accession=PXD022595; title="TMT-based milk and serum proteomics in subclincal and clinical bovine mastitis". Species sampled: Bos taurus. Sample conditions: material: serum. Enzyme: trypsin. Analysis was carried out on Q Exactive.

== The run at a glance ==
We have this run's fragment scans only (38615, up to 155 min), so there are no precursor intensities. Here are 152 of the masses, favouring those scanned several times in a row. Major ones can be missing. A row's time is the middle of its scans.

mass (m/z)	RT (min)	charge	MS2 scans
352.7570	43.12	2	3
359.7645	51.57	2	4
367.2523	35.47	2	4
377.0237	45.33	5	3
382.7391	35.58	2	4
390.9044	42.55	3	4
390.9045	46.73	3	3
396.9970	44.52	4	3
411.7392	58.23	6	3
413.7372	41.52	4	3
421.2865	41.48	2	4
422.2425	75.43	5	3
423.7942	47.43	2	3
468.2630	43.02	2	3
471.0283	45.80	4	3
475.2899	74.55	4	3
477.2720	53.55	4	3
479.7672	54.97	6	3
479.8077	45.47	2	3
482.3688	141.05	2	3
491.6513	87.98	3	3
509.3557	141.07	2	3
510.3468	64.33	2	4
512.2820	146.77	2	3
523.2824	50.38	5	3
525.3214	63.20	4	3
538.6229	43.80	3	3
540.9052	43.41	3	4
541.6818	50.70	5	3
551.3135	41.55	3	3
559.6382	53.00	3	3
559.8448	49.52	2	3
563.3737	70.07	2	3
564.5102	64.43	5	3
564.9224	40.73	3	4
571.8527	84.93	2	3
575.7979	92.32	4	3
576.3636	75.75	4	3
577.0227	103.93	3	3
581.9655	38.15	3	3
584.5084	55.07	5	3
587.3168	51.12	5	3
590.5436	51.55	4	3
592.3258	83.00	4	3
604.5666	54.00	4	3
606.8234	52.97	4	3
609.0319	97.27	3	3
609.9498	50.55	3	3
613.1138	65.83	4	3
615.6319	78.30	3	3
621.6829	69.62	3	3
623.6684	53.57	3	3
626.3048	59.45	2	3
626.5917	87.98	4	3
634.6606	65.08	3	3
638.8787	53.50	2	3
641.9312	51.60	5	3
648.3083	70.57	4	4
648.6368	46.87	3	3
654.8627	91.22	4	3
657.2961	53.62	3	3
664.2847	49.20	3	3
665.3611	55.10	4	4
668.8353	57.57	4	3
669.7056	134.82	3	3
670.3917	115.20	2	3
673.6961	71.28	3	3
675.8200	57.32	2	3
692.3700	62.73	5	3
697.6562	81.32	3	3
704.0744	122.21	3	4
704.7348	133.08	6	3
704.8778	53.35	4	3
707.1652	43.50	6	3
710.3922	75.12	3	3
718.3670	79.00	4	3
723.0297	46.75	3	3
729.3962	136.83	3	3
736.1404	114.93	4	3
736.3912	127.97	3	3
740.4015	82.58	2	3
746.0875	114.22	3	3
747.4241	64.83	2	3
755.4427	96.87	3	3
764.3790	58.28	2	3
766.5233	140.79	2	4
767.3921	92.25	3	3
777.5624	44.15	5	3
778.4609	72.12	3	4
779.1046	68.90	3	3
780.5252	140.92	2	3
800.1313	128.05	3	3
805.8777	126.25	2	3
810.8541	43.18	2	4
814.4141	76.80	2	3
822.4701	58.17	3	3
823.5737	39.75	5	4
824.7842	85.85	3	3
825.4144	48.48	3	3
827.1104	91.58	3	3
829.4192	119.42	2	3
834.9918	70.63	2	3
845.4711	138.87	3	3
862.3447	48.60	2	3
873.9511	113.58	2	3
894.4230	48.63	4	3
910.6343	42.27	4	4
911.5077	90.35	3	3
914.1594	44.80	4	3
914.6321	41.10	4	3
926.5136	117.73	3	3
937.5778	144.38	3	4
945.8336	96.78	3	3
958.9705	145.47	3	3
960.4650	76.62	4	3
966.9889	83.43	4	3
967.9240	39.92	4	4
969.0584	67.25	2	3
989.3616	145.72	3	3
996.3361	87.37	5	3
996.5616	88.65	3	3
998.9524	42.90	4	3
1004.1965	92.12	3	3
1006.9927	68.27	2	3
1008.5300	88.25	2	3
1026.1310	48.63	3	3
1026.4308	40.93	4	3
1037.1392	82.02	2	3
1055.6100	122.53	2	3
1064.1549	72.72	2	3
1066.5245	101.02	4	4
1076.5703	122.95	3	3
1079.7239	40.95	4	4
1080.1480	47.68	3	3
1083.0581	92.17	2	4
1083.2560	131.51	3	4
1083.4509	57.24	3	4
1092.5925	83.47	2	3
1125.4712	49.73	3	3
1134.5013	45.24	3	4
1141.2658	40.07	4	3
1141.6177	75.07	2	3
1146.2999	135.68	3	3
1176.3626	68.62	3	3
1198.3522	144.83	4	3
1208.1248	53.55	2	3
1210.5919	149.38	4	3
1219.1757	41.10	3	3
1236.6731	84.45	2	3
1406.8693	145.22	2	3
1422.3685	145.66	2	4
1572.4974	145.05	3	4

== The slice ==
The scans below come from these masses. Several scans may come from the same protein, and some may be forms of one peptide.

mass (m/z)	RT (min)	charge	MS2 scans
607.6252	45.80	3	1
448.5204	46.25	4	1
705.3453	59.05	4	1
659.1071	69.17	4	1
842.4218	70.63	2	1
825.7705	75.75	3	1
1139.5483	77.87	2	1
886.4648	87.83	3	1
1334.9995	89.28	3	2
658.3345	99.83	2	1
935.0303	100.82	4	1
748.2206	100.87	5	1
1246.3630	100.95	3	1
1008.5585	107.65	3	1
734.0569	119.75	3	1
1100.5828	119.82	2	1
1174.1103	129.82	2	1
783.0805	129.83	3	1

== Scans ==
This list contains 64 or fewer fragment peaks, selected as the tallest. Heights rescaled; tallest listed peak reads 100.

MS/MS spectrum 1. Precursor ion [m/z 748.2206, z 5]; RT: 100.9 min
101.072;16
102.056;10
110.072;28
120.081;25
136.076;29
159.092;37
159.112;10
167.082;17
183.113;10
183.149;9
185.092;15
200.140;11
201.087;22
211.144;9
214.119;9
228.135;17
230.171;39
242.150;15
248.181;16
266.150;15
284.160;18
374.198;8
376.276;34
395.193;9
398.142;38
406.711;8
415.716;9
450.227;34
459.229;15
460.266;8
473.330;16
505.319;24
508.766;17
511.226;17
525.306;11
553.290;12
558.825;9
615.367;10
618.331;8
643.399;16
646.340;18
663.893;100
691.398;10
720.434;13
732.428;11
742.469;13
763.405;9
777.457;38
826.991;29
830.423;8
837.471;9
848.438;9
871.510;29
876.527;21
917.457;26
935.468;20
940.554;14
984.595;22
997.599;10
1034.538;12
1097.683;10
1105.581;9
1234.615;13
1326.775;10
Peptide call: [TMT6plex]-ETWTTSVAEVQPSVLQVVNLPLVERPVC[Carbamidomethyl]K[TMT6plex]
Estimated confidence: 0.99
From: Prothrombin (F2, P00735)
Ion assignments:
y9++ 663.893
cleaved tag 230.171
y11++ 777.457
immonium W 159.092
y1 376.276
y12++ 826.991
y5-NH3 871.510
b6-H2O 917.457
internal AE 201.087
y13++ 876.527
b6 935.468
internal PSV 284.160
b3 646.340
internal VQ 228.135
internal PS-H2O 167.082
immonium Q 101.072
internal PS 185.092
internal PSV-H2O 266.150
internal LQ 242.150
y14++ 940.554
b9 1234.615
y10++ 720.434
b7 1034.538
y4 732.428
internal PSVLQ 525.306
internal VQ-CO 200.140
immonium E 102.056
y9 1326.775
y8++ 615.367
b5 848.438
internal LP-CO 183.149
internal LP 211.144
y7++ 558.825
b8 1105.581
internal VN 214.119
b2 460.266
b5-H2O 830.423

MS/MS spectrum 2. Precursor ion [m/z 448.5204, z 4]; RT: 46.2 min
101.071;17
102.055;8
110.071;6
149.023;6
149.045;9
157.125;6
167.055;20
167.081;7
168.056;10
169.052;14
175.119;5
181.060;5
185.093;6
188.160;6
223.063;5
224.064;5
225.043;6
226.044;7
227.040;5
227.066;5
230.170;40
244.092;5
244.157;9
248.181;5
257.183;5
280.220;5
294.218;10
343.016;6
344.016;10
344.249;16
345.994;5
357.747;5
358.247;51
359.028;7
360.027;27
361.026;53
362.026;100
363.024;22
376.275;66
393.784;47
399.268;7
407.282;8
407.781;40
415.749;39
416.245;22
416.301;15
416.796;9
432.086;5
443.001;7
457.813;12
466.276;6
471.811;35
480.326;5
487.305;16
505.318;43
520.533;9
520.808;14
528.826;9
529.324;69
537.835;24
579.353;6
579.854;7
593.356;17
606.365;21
Peptide call: [TMT6plex]-K[TMT6plex]QVQDQTEK[TMT6plex]
Estimated confidence: 0.99
From: Prothrombin (F2, P00735)
Ion assignments:
b5++ 529.324
y1 376.275
b2++ 358.247
y2 505.318
b3++ 407.781
cleaved tag 230.170
b4++ 471.811
y3 606.365
immonium Q 101.071
b6++ 593.356
y2-H2O 487.305
b5-NH3++ 520.808
b1++ 294.218
y2-H2O++ 244.157
immonium E 102.055
b3-NH3++ 399.268

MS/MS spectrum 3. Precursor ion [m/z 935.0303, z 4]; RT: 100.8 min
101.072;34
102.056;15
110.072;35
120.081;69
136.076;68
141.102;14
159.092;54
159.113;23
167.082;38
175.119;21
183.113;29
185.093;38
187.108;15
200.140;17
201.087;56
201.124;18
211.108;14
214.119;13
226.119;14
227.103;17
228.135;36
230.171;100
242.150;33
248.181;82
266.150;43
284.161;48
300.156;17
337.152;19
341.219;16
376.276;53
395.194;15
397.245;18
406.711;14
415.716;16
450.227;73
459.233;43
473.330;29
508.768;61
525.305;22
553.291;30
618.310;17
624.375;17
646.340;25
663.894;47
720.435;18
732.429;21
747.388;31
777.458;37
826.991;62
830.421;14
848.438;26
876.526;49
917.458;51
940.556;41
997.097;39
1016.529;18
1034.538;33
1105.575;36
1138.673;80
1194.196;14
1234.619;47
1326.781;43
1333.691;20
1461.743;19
The same neutral mass as scan 1, at another charge and at about the same time. The peaks in common include scan 1's y4, y9, y9++, y10++, y11++, y12++, y13++ and y14++.
Peptide call: [TMT6plex]-ETWTTSVAEVQPSVLQVVNLPLVERPVC[Carbamidomethyl]K[TMT6plex]
Estimated confidence: 0.90
From: Prothrombin (F2, P00735)
Ion assignments:
cleaved tag 230.171
y18++ 1138.673
y12++ 826.991
internal AE 201.087
immonium W 159.092
y1 376.276
b6-H2O 917.458
y13++ 876.526
internal PSV 284.161
b9 1234.619
y9++ 663.894
y9 1326.781
internal PSV-H2O 266.150
y14++ 940.556
y15++ 997.097
internal PS-H2O 167.082
internal PS 185.093
y11++ 777.458
b8 1105.575
internal VQ 228.135
immonium Q 101.072
internal LQ 242.150
b7 1034.538
b4 747.388
b5 848.438
b3 646.340
internal SV-CO 159.113
internal PSVLQ 525.305
y4 732.429
b10 1333.691
b11 1461.743
b7-H2O 1016.529
internal PSVL 397.245
y10++ 720.435
internal VAE 300.156
internal VQ-CO 200.140
internal PSVLQV 624.375
internal VLQ 341.219
internal SV 187.108
immonium E 102.056
internal QP 226.119
y19-NH3++ 1194.196
b5-H2O 830.421
internal VN 214.119

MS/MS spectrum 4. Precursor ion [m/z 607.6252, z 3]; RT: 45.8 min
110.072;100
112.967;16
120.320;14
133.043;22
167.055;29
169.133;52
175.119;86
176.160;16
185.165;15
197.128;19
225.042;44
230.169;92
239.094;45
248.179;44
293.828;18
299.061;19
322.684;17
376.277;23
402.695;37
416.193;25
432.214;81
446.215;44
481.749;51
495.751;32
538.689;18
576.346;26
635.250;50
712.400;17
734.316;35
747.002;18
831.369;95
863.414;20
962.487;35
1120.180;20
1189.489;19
Peptide call: [TMT6plex]-REEC[Carbamidomethyl]SVPVC[Carbamidomethyl]GQDR
Estimated confidence: 0.95
From: Prothrombin (F2, P00735)
Ion assignments:
y7 831.369
cleaved tag 230.169
y1 175.119
y5 635.250
b5++ 446.215
b4++ 402.695
y6 734.316
b6++ 495.751
y7++ 416.193
immonium C(cam) 133.043
b3++ 322.684

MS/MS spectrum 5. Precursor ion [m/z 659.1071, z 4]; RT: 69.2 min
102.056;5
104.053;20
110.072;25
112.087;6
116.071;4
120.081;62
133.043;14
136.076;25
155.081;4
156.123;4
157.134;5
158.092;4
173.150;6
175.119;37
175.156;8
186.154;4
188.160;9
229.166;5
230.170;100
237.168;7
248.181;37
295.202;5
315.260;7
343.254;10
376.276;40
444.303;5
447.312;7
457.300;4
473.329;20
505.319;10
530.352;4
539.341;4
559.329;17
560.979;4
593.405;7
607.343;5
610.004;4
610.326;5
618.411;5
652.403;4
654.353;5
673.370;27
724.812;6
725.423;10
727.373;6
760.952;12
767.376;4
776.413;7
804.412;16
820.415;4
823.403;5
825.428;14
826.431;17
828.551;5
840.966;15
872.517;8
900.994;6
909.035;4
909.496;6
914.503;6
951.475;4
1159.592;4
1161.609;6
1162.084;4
Peptide call: [TMT6plex]-ITDNMFC[Carbamidomethyl]AGYK[TMT6plex]PGEGK[TMT6plex]R selected as M+2
Estimated confidence: 0.99
From: Prothrombin (F2, P00735)
Ion assignments:
cleaved tag 230.170
immonium F 120.081
y1 175.119
b4 673.370
immonium Y 136.076
immonium M 104.053
b3 559.329
b5 804.412
y11++ 840.966
immonium C(cam) 133.043
y10++ 760.952
b1 343.254
y6 872.517
a5 776.413
a1 315.260
y12++ 914.503
immonium R-NH3 112.087
y3++ 295.202
b2 444.303
immonium E 102.056
parent-NH3++++ 654.353
b6 951.475
y11+++ 560.979
y1-NH3 158.092
y12+++ 610.004

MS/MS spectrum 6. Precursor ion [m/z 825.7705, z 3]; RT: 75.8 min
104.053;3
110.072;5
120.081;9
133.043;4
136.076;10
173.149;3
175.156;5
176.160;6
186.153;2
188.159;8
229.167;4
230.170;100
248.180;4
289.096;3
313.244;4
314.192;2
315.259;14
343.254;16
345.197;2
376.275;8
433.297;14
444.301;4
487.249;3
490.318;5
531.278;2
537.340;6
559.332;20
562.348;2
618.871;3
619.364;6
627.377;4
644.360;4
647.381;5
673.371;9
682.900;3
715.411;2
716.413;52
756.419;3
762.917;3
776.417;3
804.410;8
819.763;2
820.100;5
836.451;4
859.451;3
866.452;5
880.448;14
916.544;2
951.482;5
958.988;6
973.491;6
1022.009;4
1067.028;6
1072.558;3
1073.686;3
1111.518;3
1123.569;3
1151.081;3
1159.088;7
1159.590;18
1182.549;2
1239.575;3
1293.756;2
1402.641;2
Peptide call: [TMT6plex]-ITDNMFC[Carbamidomethyl]AGYK[TMT6plex]PGEGK[TMT6plex]
Estimated confidence: 0.99
From: Prothrombin (F2, P00735)
Ion assignments:
cleaved tag 230.170
y5 716.413
b3 559.332
b1 343.254
b11++ 880.448
y2 433.297
a1 315.259
immonium Y 136.076
b4 673.371
immonium F 120.081
y1 376.275
b5 804.410
y4 619.364
y15++ 1067.028
y13++ 958.988
y6++ 537.340
b6 951.482
y8++ 647.381
parent-NH3+++ 820.100
b2 444.301
immonium C(cam) 133.043
b14++ 1022.009
y11++ 836.451
y9++ 682.900
y10++ 762.917
b7 1111.518
a5 776.417
internal C[Carbamidomethyl]AG 289.096
b9 1239.575
y7++ 618.871
immonium M 104.053
b10 1402.641
b8 1182.549
parent-H2O+++ 819.763
y8 1293.756

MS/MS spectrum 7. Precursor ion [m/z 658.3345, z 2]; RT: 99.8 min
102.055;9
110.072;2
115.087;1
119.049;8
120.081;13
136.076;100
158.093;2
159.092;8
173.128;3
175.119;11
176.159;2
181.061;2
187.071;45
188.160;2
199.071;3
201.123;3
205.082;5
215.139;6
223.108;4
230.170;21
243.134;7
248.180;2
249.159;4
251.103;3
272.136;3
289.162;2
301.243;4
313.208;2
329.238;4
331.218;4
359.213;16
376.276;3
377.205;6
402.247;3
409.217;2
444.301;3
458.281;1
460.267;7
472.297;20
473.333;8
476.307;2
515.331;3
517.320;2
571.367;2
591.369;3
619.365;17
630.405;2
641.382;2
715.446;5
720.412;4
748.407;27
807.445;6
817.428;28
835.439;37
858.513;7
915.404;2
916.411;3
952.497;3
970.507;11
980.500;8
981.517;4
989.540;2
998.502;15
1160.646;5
Peptide call: [TMT6plex]-ELFESYIEG
Estimated confidence: 0.99
From: Prothrombin (F2, P00735)
Ion assignments:
immonium Y 136.076
y2-H2O 187.071
b5 835.439
b5-H2O 817.428
b4 748.407
cleaved tag 230.170
b2 472.297
b3 619.365
b1 359.213
b6 998.502
immonium F 120.081
a6 970.507
immonium E 102.055
b6-H2O 980.500
internal IE 243.134
a5 807.445
internal IE-CO 215.139
y2 205.082
a4 720.412
a1 331.218
internal SY-CO 223.108
a2 444.301
a3 591.369
internal SY 251.103

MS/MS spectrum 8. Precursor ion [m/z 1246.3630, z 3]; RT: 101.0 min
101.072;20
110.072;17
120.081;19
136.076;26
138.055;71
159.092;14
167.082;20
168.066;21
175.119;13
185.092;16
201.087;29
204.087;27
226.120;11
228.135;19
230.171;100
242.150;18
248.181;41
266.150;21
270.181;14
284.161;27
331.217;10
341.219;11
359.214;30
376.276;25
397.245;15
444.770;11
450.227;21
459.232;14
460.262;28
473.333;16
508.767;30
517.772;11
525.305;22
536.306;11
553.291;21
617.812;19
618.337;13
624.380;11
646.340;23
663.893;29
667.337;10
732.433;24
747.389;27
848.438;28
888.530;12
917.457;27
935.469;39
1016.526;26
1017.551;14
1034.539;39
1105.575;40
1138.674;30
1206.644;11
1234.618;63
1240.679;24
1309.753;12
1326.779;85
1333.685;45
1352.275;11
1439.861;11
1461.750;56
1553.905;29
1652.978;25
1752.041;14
Same neutral mass as scan 1, in a different charge state and at about the same time. Recurring here: that scan's b6, b7, b8, b9, y1, y4, y9 and y9++.
Peptide call: [TMT6plex]-ETWTTSVAEVQPSVLQVVNLPLVERPVC[Carbamidomethyl]K[TMT6plex]
Estimated confidence: 0.99
From: Prothrombin (F2, P00735)
Ion assignments:
cleaved tag 230.171
y9 1326.779
b9 1234.618
b11 1461.750
b10 1333.685
b8 1105.575
b6 935.469
b7 1034.539
b1 359.214
y18++ 1138.674
y11 1553.905
internal AE 201.087
y9++ 663.893
b5 848.438
b2 460.262
b4 747.389
b6-H2O 917.457
internal PSV 284.161
b7-H2O 1016.526
y12 1652.978
y1 376.276
parent-NH3+++ 1240.679
y4 732.433
b3 646.340
internal PSVLQ 525.305
internal PSV-H2O 266.150
immonium Q 101.072
internal PS-H2O 167.082
internal VQ 228.135
internal LQ 242.150
internal PS 185.092
internal PSVL 397.245
y13 1752.041
immonium W 159.092
y5 888.530
y9-NH3 1309.753
y5++ 444.770
y10 1439.861
internal VLQ 341.219
internal QP 226.120
y22++ 1352.275
y2 536.306
a1 331.217

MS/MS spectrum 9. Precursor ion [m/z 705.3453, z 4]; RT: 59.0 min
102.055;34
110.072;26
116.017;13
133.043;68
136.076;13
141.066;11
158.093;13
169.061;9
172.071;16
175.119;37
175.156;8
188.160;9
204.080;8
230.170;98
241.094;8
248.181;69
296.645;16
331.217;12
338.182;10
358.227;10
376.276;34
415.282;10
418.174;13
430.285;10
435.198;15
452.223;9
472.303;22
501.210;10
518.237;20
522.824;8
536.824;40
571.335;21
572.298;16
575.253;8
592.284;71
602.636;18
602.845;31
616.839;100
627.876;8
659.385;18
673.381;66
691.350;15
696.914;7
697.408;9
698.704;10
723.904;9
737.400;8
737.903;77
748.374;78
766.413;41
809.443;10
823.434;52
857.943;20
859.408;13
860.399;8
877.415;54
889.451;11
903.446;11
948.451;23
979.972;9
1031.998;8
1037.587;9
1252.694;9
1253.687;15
Peptide call: [TMT6plex]-EK[TMT6plex]LNEC[Carbamidomethyl]LEGNC[Carbamidomethyl]AEGVGM[Oxidation]NYR selected as M+1
Estimated confidence: 0.98
From: Prothrombin (F2, P00735)
Ion assignments:
b6++ 616.839
cleaved tag 230.170
y7-CH4SO 748.374
b8++ 737.903
y5-CH4SO 592.284
immonium C(cam) 133.043
b7++ 673.381
y8-CH4SO 877.415
b10++ 823.434
b9++ 766.413
b5++ 536.824
y1 175.119
immonium E 102.055
y9-CH4SO 948.451
b4++ 472.303
y3-NH3 435.198
y6-CH4SO 691.350
internal VGM[Oxidation]N 418.174
y1-NH3 158.093
immonium Y 136.076
a1 331.217
b11++ 903.446
b3++ 415.282
y2 338.182
y3 452.223
b14++ 1031.998

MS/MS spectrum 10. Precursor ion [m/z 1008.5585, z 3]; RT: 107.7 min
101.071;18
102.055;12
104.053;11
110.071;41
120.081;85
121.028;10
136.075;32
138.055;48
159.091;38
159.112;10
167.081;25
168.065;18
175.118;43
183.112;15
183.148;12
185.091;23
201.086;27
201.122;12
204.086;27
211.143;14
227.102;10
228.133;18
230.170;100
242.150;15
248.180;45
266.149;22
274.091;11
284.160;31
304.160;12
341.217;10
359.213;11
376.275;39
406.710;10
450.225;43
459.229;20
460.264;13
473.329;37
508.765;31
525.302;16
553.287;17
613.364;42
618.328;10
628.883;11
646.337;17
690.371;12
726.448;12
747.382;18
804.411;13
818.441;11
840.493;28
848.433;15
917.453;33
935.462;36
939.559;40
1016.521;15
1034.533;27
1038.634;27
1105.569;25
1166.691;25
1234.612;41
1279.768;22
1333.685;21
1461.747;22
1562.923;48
Compared with scan 1, this peptide measures about 713.41 Da lighter. Recurring here: scan 1's b2, b3, b5, b6, b7, b8 and b9. Shifted by that mass: that scan's y9 to 613.364 (y5 here).
Peptide call: [TMT6plex]-ETWTTSVAEVQPSVLQVVNLPLVER
Estimated confidence: 0.99
From: Prothrombin (F2, P00735)
Ion assignments:
cleaved tag 230.170
y14 1562.923
y1 175.118
y5 613.364
b9 1234.612
y8 939.559
immonium W 159.091
b6 935.462
b6-H2O 917.453
internal PSV 284.160
y7 840.493
y9 1038.634
b7 1034.533
y10 1166.691
b8 1105.569
b11 1461.747
y11 1279.768
internal PSV-H2O 266.149
b10 1333.685
b4 747.382
immonium Q 101.071
b3 646.337
internal PSVLQ 525.302
b5 848.433
b7-H2O 1016.521
b2 460.264
y6 726.448
immonium E 102.055
y2 304.160
b1 359.213
internal VLQ 341.217

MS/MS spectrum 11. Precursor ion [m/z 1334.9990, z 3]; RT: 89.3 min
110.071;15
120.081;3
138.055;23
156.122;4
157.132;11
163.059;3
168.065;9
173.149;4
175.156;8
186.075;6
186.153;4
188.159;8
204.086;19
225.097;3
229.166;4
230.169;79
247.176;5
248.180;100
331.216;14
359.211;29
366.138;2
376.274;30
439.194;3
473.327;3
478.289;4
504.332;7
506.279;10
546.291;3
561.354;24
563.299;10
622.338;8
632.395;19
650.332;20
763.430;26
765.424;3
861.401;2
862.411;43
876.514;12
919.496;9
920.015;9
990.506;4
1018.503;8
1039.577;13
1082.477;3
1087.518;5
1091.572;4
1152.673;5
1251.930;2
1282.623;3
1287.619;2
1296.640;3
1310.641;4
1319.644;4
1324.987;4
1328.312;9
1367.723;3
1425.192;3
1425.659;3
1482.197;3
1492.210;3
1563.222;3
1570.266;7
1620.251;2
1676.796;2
Peptide call: [TMT6plex]-EFGSPDRVC[Carbamidomethyl]LHSVDAAFTC[Carbamidomethyl]P[Oxidation]GSSQLYIMAGQK[TMT6plex]
Estimated confidence: 0.40
Alternative assignments: anything else (0.60)
Ion assignments:
cleaved tag 230.169
b6 862.411
y1 376.274
b1 359.211
y5 763.430
y3 561.354
b4 650.332
y4 632.395
immonium H 110.071
a1 331.216
y7 1039.577
y6 876.514
b2 506.279
b3 563.299
a4 622.338
b7 1018.503
y2 504.332
a2 478.289
internal HSVD 439.194
internal HS 225.097
immonium F 120.081

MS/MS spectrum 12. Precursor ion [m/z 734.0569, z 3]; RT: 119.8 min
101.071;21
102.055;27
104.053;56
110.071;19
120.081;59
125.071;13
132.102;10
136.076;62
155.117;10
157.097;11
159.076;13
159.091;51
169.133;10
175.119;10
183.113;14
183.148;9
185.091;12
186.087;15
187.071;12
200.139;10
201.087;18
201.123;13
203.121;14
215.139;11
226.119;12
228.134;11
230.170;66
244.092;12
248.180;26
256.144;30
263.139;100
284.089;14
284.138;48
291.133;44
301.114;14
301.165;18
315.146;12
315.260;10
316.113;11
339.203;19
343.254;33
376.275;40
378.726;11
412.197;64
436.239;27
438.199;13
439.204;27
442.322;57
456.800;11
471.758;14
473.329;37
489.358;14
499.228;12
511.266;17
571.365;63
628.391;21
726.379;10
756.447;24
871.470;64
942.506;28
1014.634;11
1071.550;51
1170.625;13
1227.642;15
Peptide call: [TMT6plex]-IVEGQDAEVGLSPWQVML
Estimated confidence: 0.99
From: Prothrombin (F2, P00735)
Ion assignments:
y2 263.139
cleaved tag 230.170
b6 871.470
internal PWQ 412.197
b3 571.365
b2 442.322
immonium M 104.053
immonium W 159.091
b8 1071.550
b1 343.254
b7 942.506
immonium E 102.055
b5 756.447
b4 628.391
immonium Q 101.071
internal PWQV 511.266
b10 1227.642
internal GQD 301.114
b9 1170.625
internal SPWQ 499.228
internal DAE 316.113
y1 132.102
a1 315.260

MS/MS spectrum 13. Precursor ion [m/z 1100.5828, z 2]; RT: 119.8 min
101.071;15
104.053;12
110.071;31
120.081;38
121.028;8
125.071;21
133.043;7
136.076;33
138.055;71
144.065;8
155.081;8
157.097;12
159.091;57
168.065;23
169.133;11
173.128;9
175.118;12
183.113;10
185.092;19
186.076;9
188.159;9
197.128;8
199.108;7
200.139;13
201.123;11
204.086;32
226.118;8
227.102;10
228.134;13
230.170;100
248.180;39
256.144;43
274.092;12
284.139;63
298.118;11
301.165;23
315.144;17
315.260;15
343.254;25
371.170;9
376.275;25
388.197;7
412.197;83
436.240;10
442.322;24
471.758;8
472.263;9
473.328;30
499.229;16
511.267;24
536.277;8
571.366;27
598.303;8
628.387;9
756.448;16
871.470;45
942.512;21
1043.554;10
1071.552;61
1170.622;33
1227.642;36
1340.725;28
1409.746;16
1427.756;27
The same neutral mass as scan 12, in a different charge state and at about the same time. The peaks in common include that scan's b3, b4, b5, b6, b7, b8, b9 and b10.
Peptide call: [TMT6plex]-IVEGQDAEVGLSPWQVML
Estimated confidence: 0.99
From: Prothrombin (F2, P00735)
Ion assignments:
cleaved tag 230.170
internal PWQ 412.197
b8 1071.552
immonium W 159.091
b6 871.470
b10 1227.642
b9 1170.622
b11 1340.725
b3 571.366
b12 1427.756
b1 343.254
internal PWQV 511.267
b2 442.322
b7 942.512
b12-H2O 1409.746
b5 756.448
internal SPWQ 499.229
immonium Q 101.071
a1 315.260
immonium M 104.053
a8 1043.554
internal SPW 371.170
b4 628.387

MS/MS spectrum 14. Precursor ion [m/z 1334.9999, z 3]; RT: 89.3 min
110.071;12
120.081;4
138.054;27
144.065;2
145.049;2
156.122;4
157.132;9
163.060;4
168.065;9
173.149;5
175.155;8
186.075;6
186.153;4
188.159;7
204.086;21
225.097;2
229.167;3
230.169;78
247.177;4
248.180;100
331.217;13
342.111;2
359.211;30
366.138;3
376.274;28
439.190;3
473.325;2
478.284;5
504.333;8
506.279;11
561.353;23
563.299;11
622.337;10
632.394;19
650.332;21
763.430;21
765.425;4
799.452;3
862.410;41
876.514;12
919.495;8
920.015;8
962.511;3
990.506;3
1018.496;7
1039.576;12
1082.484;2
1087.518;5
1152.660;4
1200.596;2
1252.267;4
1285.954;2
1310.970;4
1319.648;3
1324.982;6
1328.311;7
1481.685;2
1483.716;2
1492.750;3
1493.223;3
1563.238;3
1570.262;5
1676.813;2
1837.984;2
Peptide call: [TMT6plex]-EFGSPDRVC[Carbamidomethyl]LHSVDAAFTC[Carbamidomethyl]P[Oxidation]GSSQLYIMAGQK[TMT6plex]
Estimated confidence: 0.40
Alternative assignments: anything else (0.60)
Ion assignments:
cleaved tag 230.169
b6 862.410
b1 359.211
y1 376.274
y3 561.353
b4 650.332
y5 763.430
y4 632.394
a1 331.217
immonium H 110.071
y7 1039.576
y6 876.514
b3 563.299
b2 506.279
a4 622.337
y2 504.333
a2 478.284
immonium F 120.081
y8 1152.660
y25++ 1493.223
internal HSVD 439.190
internal HS 225.097

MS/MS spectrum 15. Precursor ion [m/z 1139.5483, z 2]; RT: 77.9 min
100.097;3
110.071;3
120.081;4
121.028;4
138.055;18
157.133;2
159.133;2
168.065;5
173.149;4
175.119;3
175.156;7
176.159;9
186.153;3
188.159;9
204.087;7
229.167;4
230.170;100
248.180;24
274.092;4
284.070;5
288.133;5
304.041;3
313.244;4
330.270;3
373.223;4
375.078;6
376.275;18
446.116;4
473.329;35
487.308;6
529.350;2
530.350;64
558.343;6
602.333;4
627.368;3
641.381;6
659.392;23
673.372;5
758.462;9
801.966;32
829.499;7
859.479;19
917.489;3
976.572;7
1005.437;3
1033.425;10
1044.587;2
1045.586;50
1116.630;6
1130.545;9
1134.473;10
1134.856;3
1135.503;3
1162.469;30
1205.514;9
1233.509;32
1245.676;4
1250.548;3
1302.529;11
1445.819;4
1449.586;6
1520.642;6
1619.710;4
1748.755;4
Peptide call: not identified

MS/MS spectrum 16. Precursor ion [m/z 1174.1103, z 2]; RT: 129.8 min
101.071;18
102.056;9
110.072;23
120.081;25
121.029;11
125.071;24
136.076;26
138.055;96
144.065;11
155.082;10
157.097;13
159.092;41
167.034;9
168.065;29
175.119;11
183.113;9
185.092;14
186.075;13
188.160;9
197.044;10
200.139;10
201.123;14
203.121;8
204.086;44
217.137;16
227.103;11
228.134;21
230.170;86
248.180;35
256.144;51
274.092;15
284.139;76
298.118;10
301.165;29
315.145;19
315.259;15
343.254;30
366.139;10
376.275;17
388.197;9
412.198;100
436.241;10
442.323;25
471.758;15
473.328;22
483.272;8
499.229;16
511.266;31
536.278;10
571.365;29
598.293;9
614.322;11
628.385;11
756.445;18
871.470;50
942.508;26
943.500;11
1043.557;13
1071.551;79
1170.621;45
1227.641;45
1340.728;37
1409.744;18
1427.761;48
Against scan 13, this peptide measures about 147.06 Da heavier. Recurring here: scan 13's b5, b6, b7, b8, b9, b10, b11 and b12.
Peptide call: [TMT6plex]-IVEGQDAEVGLSPWQVMLF
Estimated confidence: 0.99
From: Prothrombin (F2, P00735)
Ion assignments:
internal PWQ 412.198
cleaved tag 230.170
b8 1071.551
b6 871.470
b12 1427.761
b10 1227.641
b9 1170.621
immonium W 159.092
b11 1340.728
internal PWQV 511.266
b1 343.254
b3 571.365
b7 942.508
b2 442.323
immonium F 120.081
b12-H2O 1409.744
b5 756.445
immonium Q 101.071
internal SPWQ 499.229
a1 315.259
a8 1043.557
b4 628.385
immonium E 102.056

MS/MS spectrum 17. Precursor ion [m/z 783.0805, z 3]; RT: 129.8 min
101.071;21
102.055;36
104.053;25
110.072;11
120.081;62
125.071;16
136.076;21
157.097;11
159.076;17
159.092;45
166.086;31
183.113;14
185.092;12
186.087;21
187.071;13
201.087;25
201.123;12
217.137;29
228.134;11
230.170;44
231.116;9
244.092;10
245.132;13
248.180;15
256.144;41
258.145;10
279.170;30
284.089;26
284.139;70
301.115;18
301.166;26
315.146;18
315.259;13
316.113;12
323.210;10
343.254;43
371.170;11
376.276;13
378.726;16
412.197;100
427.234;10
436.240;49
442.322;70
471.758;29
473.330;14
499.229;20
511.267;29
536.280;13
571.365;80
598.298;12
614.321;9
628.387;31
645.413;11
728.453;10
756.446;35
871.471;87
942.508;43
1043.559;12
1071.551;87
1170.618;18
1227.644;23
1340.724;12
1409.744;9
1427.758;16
Same neutral mass as scan 16, in a different charge state and at about the same time. The peaks in common include that scan's b5, b6, b7, b8, b9, b10, b11 and b12.
Peptide call: [TMT6plex]-IVEGQDAEVGLSPWQVMLF
Estimated confidence: 0.99
From: Prothrombin (F2, P00735)
Ion assignments:
internal PWQ 412.197
b6 871.471
b8 1071.551
b3 571.365
internal PW 284.139
b2 442.322
immonium F 120.081
immonium W 159.092
cleaved tag 230.170
b7 942.508
b1 343.254
internal PW-CO 256.144
immonium E 102.055
b5 756.446
b4 628.387
y1 166.086
y2 279.170
internal ML-CO 217.137
internal PWQV 511.267
internal AE 201.087
immonium M 104.053
b10 1227.644
immonium Q 101.071
internal GQ 186.087
internal SPWQ 499.229
internal WQ 315.146
internal GQD 301.115
b9 1170.618
internal EG-CO 159.076
b12 1427.758
internal LS-H2O 183.113
internal EG 187.071
internal ML 245.132
a1 315.259
a8 1043.559
internal SP 185.092
internal DAE 316.113
b11 1340.724
internal LS 201.123
internal SPW 371.170
internal QV 228.134
internal VG 157.097
a5 728.453
internal QD 244.092
internal GLS 258.145
b12-H2O 1409.744
internal VM 231.116

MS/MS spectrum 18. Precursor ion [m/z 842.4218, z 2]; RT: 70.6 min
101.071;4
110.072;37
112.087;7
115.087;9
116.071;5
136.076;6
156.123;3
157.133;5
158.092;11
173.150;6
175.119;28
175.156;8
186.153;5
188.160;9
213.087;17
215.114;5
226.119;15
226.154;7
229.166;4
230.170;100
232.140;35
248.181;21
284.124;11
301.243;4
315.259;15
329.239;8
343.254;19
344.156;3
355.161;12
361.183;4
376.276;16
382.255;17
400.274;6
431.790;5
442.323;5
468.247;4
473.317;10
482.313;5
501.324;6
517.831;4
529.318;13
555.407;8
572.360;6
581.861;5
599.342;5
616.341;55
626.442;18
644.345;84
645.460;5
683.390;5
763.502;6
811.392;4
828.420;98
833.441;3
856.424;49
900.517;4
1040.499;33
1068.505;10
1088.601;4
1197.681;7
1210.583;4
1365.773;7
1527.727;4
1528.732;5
Peptide call: [TMT6plex]-LGEDPDPDAAIEGR
Estimated confidence: 0.99
From: Prothrombin (F2, P00735)
Ion assignments:
cleaved tag 230.170
y8 828.420
b4 644.345
y6 616.341
b6 856.424
y2 232.140
y10 1040.499
y1 175.119
b1 343.254
internal DP 213.087
a1 315.259
b3 529.318
internal PDAA 355.161
y1-NH3 158.092
internal PDA 284.124
b8 1068.505
immonium R-NH3 112.087
b2 400.274
a3 501.324
y2-NH3 215.114
b10 1210.583
y8-NH3 811.392
y3 361.183
internal PDAAI 468.247
y3-NH3 344.156

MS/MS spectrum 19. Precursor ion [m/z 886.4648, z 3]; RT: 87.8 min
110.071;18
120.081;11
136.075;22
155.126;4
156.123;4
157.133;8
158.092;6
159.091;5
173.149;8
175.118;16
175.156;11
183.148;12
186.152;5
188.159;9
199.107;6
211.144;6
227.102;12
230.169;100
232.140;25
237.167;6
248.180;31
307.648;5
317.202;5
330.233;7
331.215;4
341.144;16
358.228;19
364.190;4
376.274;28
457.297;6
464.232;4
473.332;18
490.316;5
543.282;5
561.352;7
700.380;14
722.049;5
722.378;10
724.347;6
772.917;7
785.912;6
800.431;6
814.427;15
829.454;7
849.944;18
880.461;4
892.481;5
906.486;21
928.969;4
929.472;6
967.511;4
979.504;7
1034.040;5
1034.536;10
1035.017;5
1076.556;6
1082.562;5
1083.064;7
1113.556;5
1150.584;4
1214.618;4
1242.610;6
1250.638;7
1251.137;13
Peptide call: [TMT6plex]-QVQDQTEK[TMT6plex]ELFESYIEGR
Estimated confidence: 0.99
From: Prothrombin (F2, P00735)
Ion assignments:
cleaved tag 230.169
y2 232.140
immonium Y 136.075
b1 358.228
y1 175.118
b4 700.380
immonium F 120.081
a1 330.233
b10++ 829.454
b9++ 772.917
y14++ 979.504
b2 457.297
y11++ 800.431
y10 1242.610
y1-NH3 158.092
y9 1113.556
parent-H2O+++ 880.461
y17++ 1150.584
b12++ 967.511

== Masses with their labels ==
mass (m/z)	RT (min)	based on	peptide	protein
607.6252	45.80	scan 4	[TMT6plex]-REEC[Carbamidomethyl]SVPVC[Carbamidomethyl]GQDR	F2
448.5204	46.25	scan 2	[TMT6plex]-K[TMT6plex]QVQDQTEK[TMT6plex]	F2
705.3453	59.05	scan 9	[TMT6plex]-EK[TMT6plex]LNEC[Carbamidomethyl]LEGNC[Carbamidomethyl]AEGVGM[Oxidation]NYR selected as M+1	F2
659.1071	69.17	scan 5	[TMT6plex]-ITDNMFC[Carbamidomethyl]AGYK[TMT6plex]PGEGK[TMT6plex]R selected as M+2	F2
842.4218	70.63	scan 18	[TMT6plex]-LGEDPDPDAAIEGR	F2
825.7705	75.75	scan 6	[TMT6plex]-ITDNMFC[Carbamidomethyl]AGYK[TMT6plex]PGEGK[TMT6plex]	F2
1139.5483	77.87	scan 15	no label	-
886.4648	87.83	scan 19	[TMT6plex]-QVQDQTEK[TMT6plex]ELFESYIEGR	F2
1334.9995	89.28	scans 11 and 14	[TMT6plex]-EFGSPDRVC[Carbamidomethyl]LHSVDAAFTC[Carbamidomethyl]P[Oxidation]GSSQLYIMAGQK[TMT6plex] (only a guess)	-
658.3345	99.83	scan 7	[TMT6plex]-ELFESYIEG	F2
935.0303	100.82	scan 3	[TMT6plex]-ETWTTSVAEVQPSVLQVVNLPLVERPVC[Carbamidomethyl]K[TMT6plex]	F2
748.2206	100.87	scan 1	[TMT6plex]-ETWTTSVAEVQPSVLQVVNLPLVERPVC[Carbamidomethyl]K[TMT6plex]	F2
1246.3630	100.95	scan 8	[TMT6plex]-ETWTTSVAEVQPSVLQVVNLPLVERPVC[Carbamidomethyl]K[TMT6plex]	F2
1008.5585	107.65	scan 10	[TMT6plex]-ETWTTSVAEVQPSVLQVVNLPLVER	F2
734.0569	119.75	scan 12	[TMT6plex]-IVEGQDAEVGLSPWQVML	F2
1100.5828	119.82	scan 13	[TMT6plex]-IVEGQDAEVGLSPWQVML	F2
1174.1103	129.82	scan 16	[TMT6plex]-IVEGQDAEVGLSPWQVMLF	F2
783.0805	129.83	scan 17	[TMT6plex]-IVEGQDAEVGLSPWQVMLF	F2

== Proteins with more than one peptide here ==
- Scans 1, 2, 3, 4, 5, 6, 7, 8, 9, 10, 12, 13, 16, 17, 18 and 19: 12 peptides of Prothrombin (F2, P00735). These scans cover residues 99-118, 179-191, 304-317, 348-385, 512-540 and 547-563 of its 625 residues.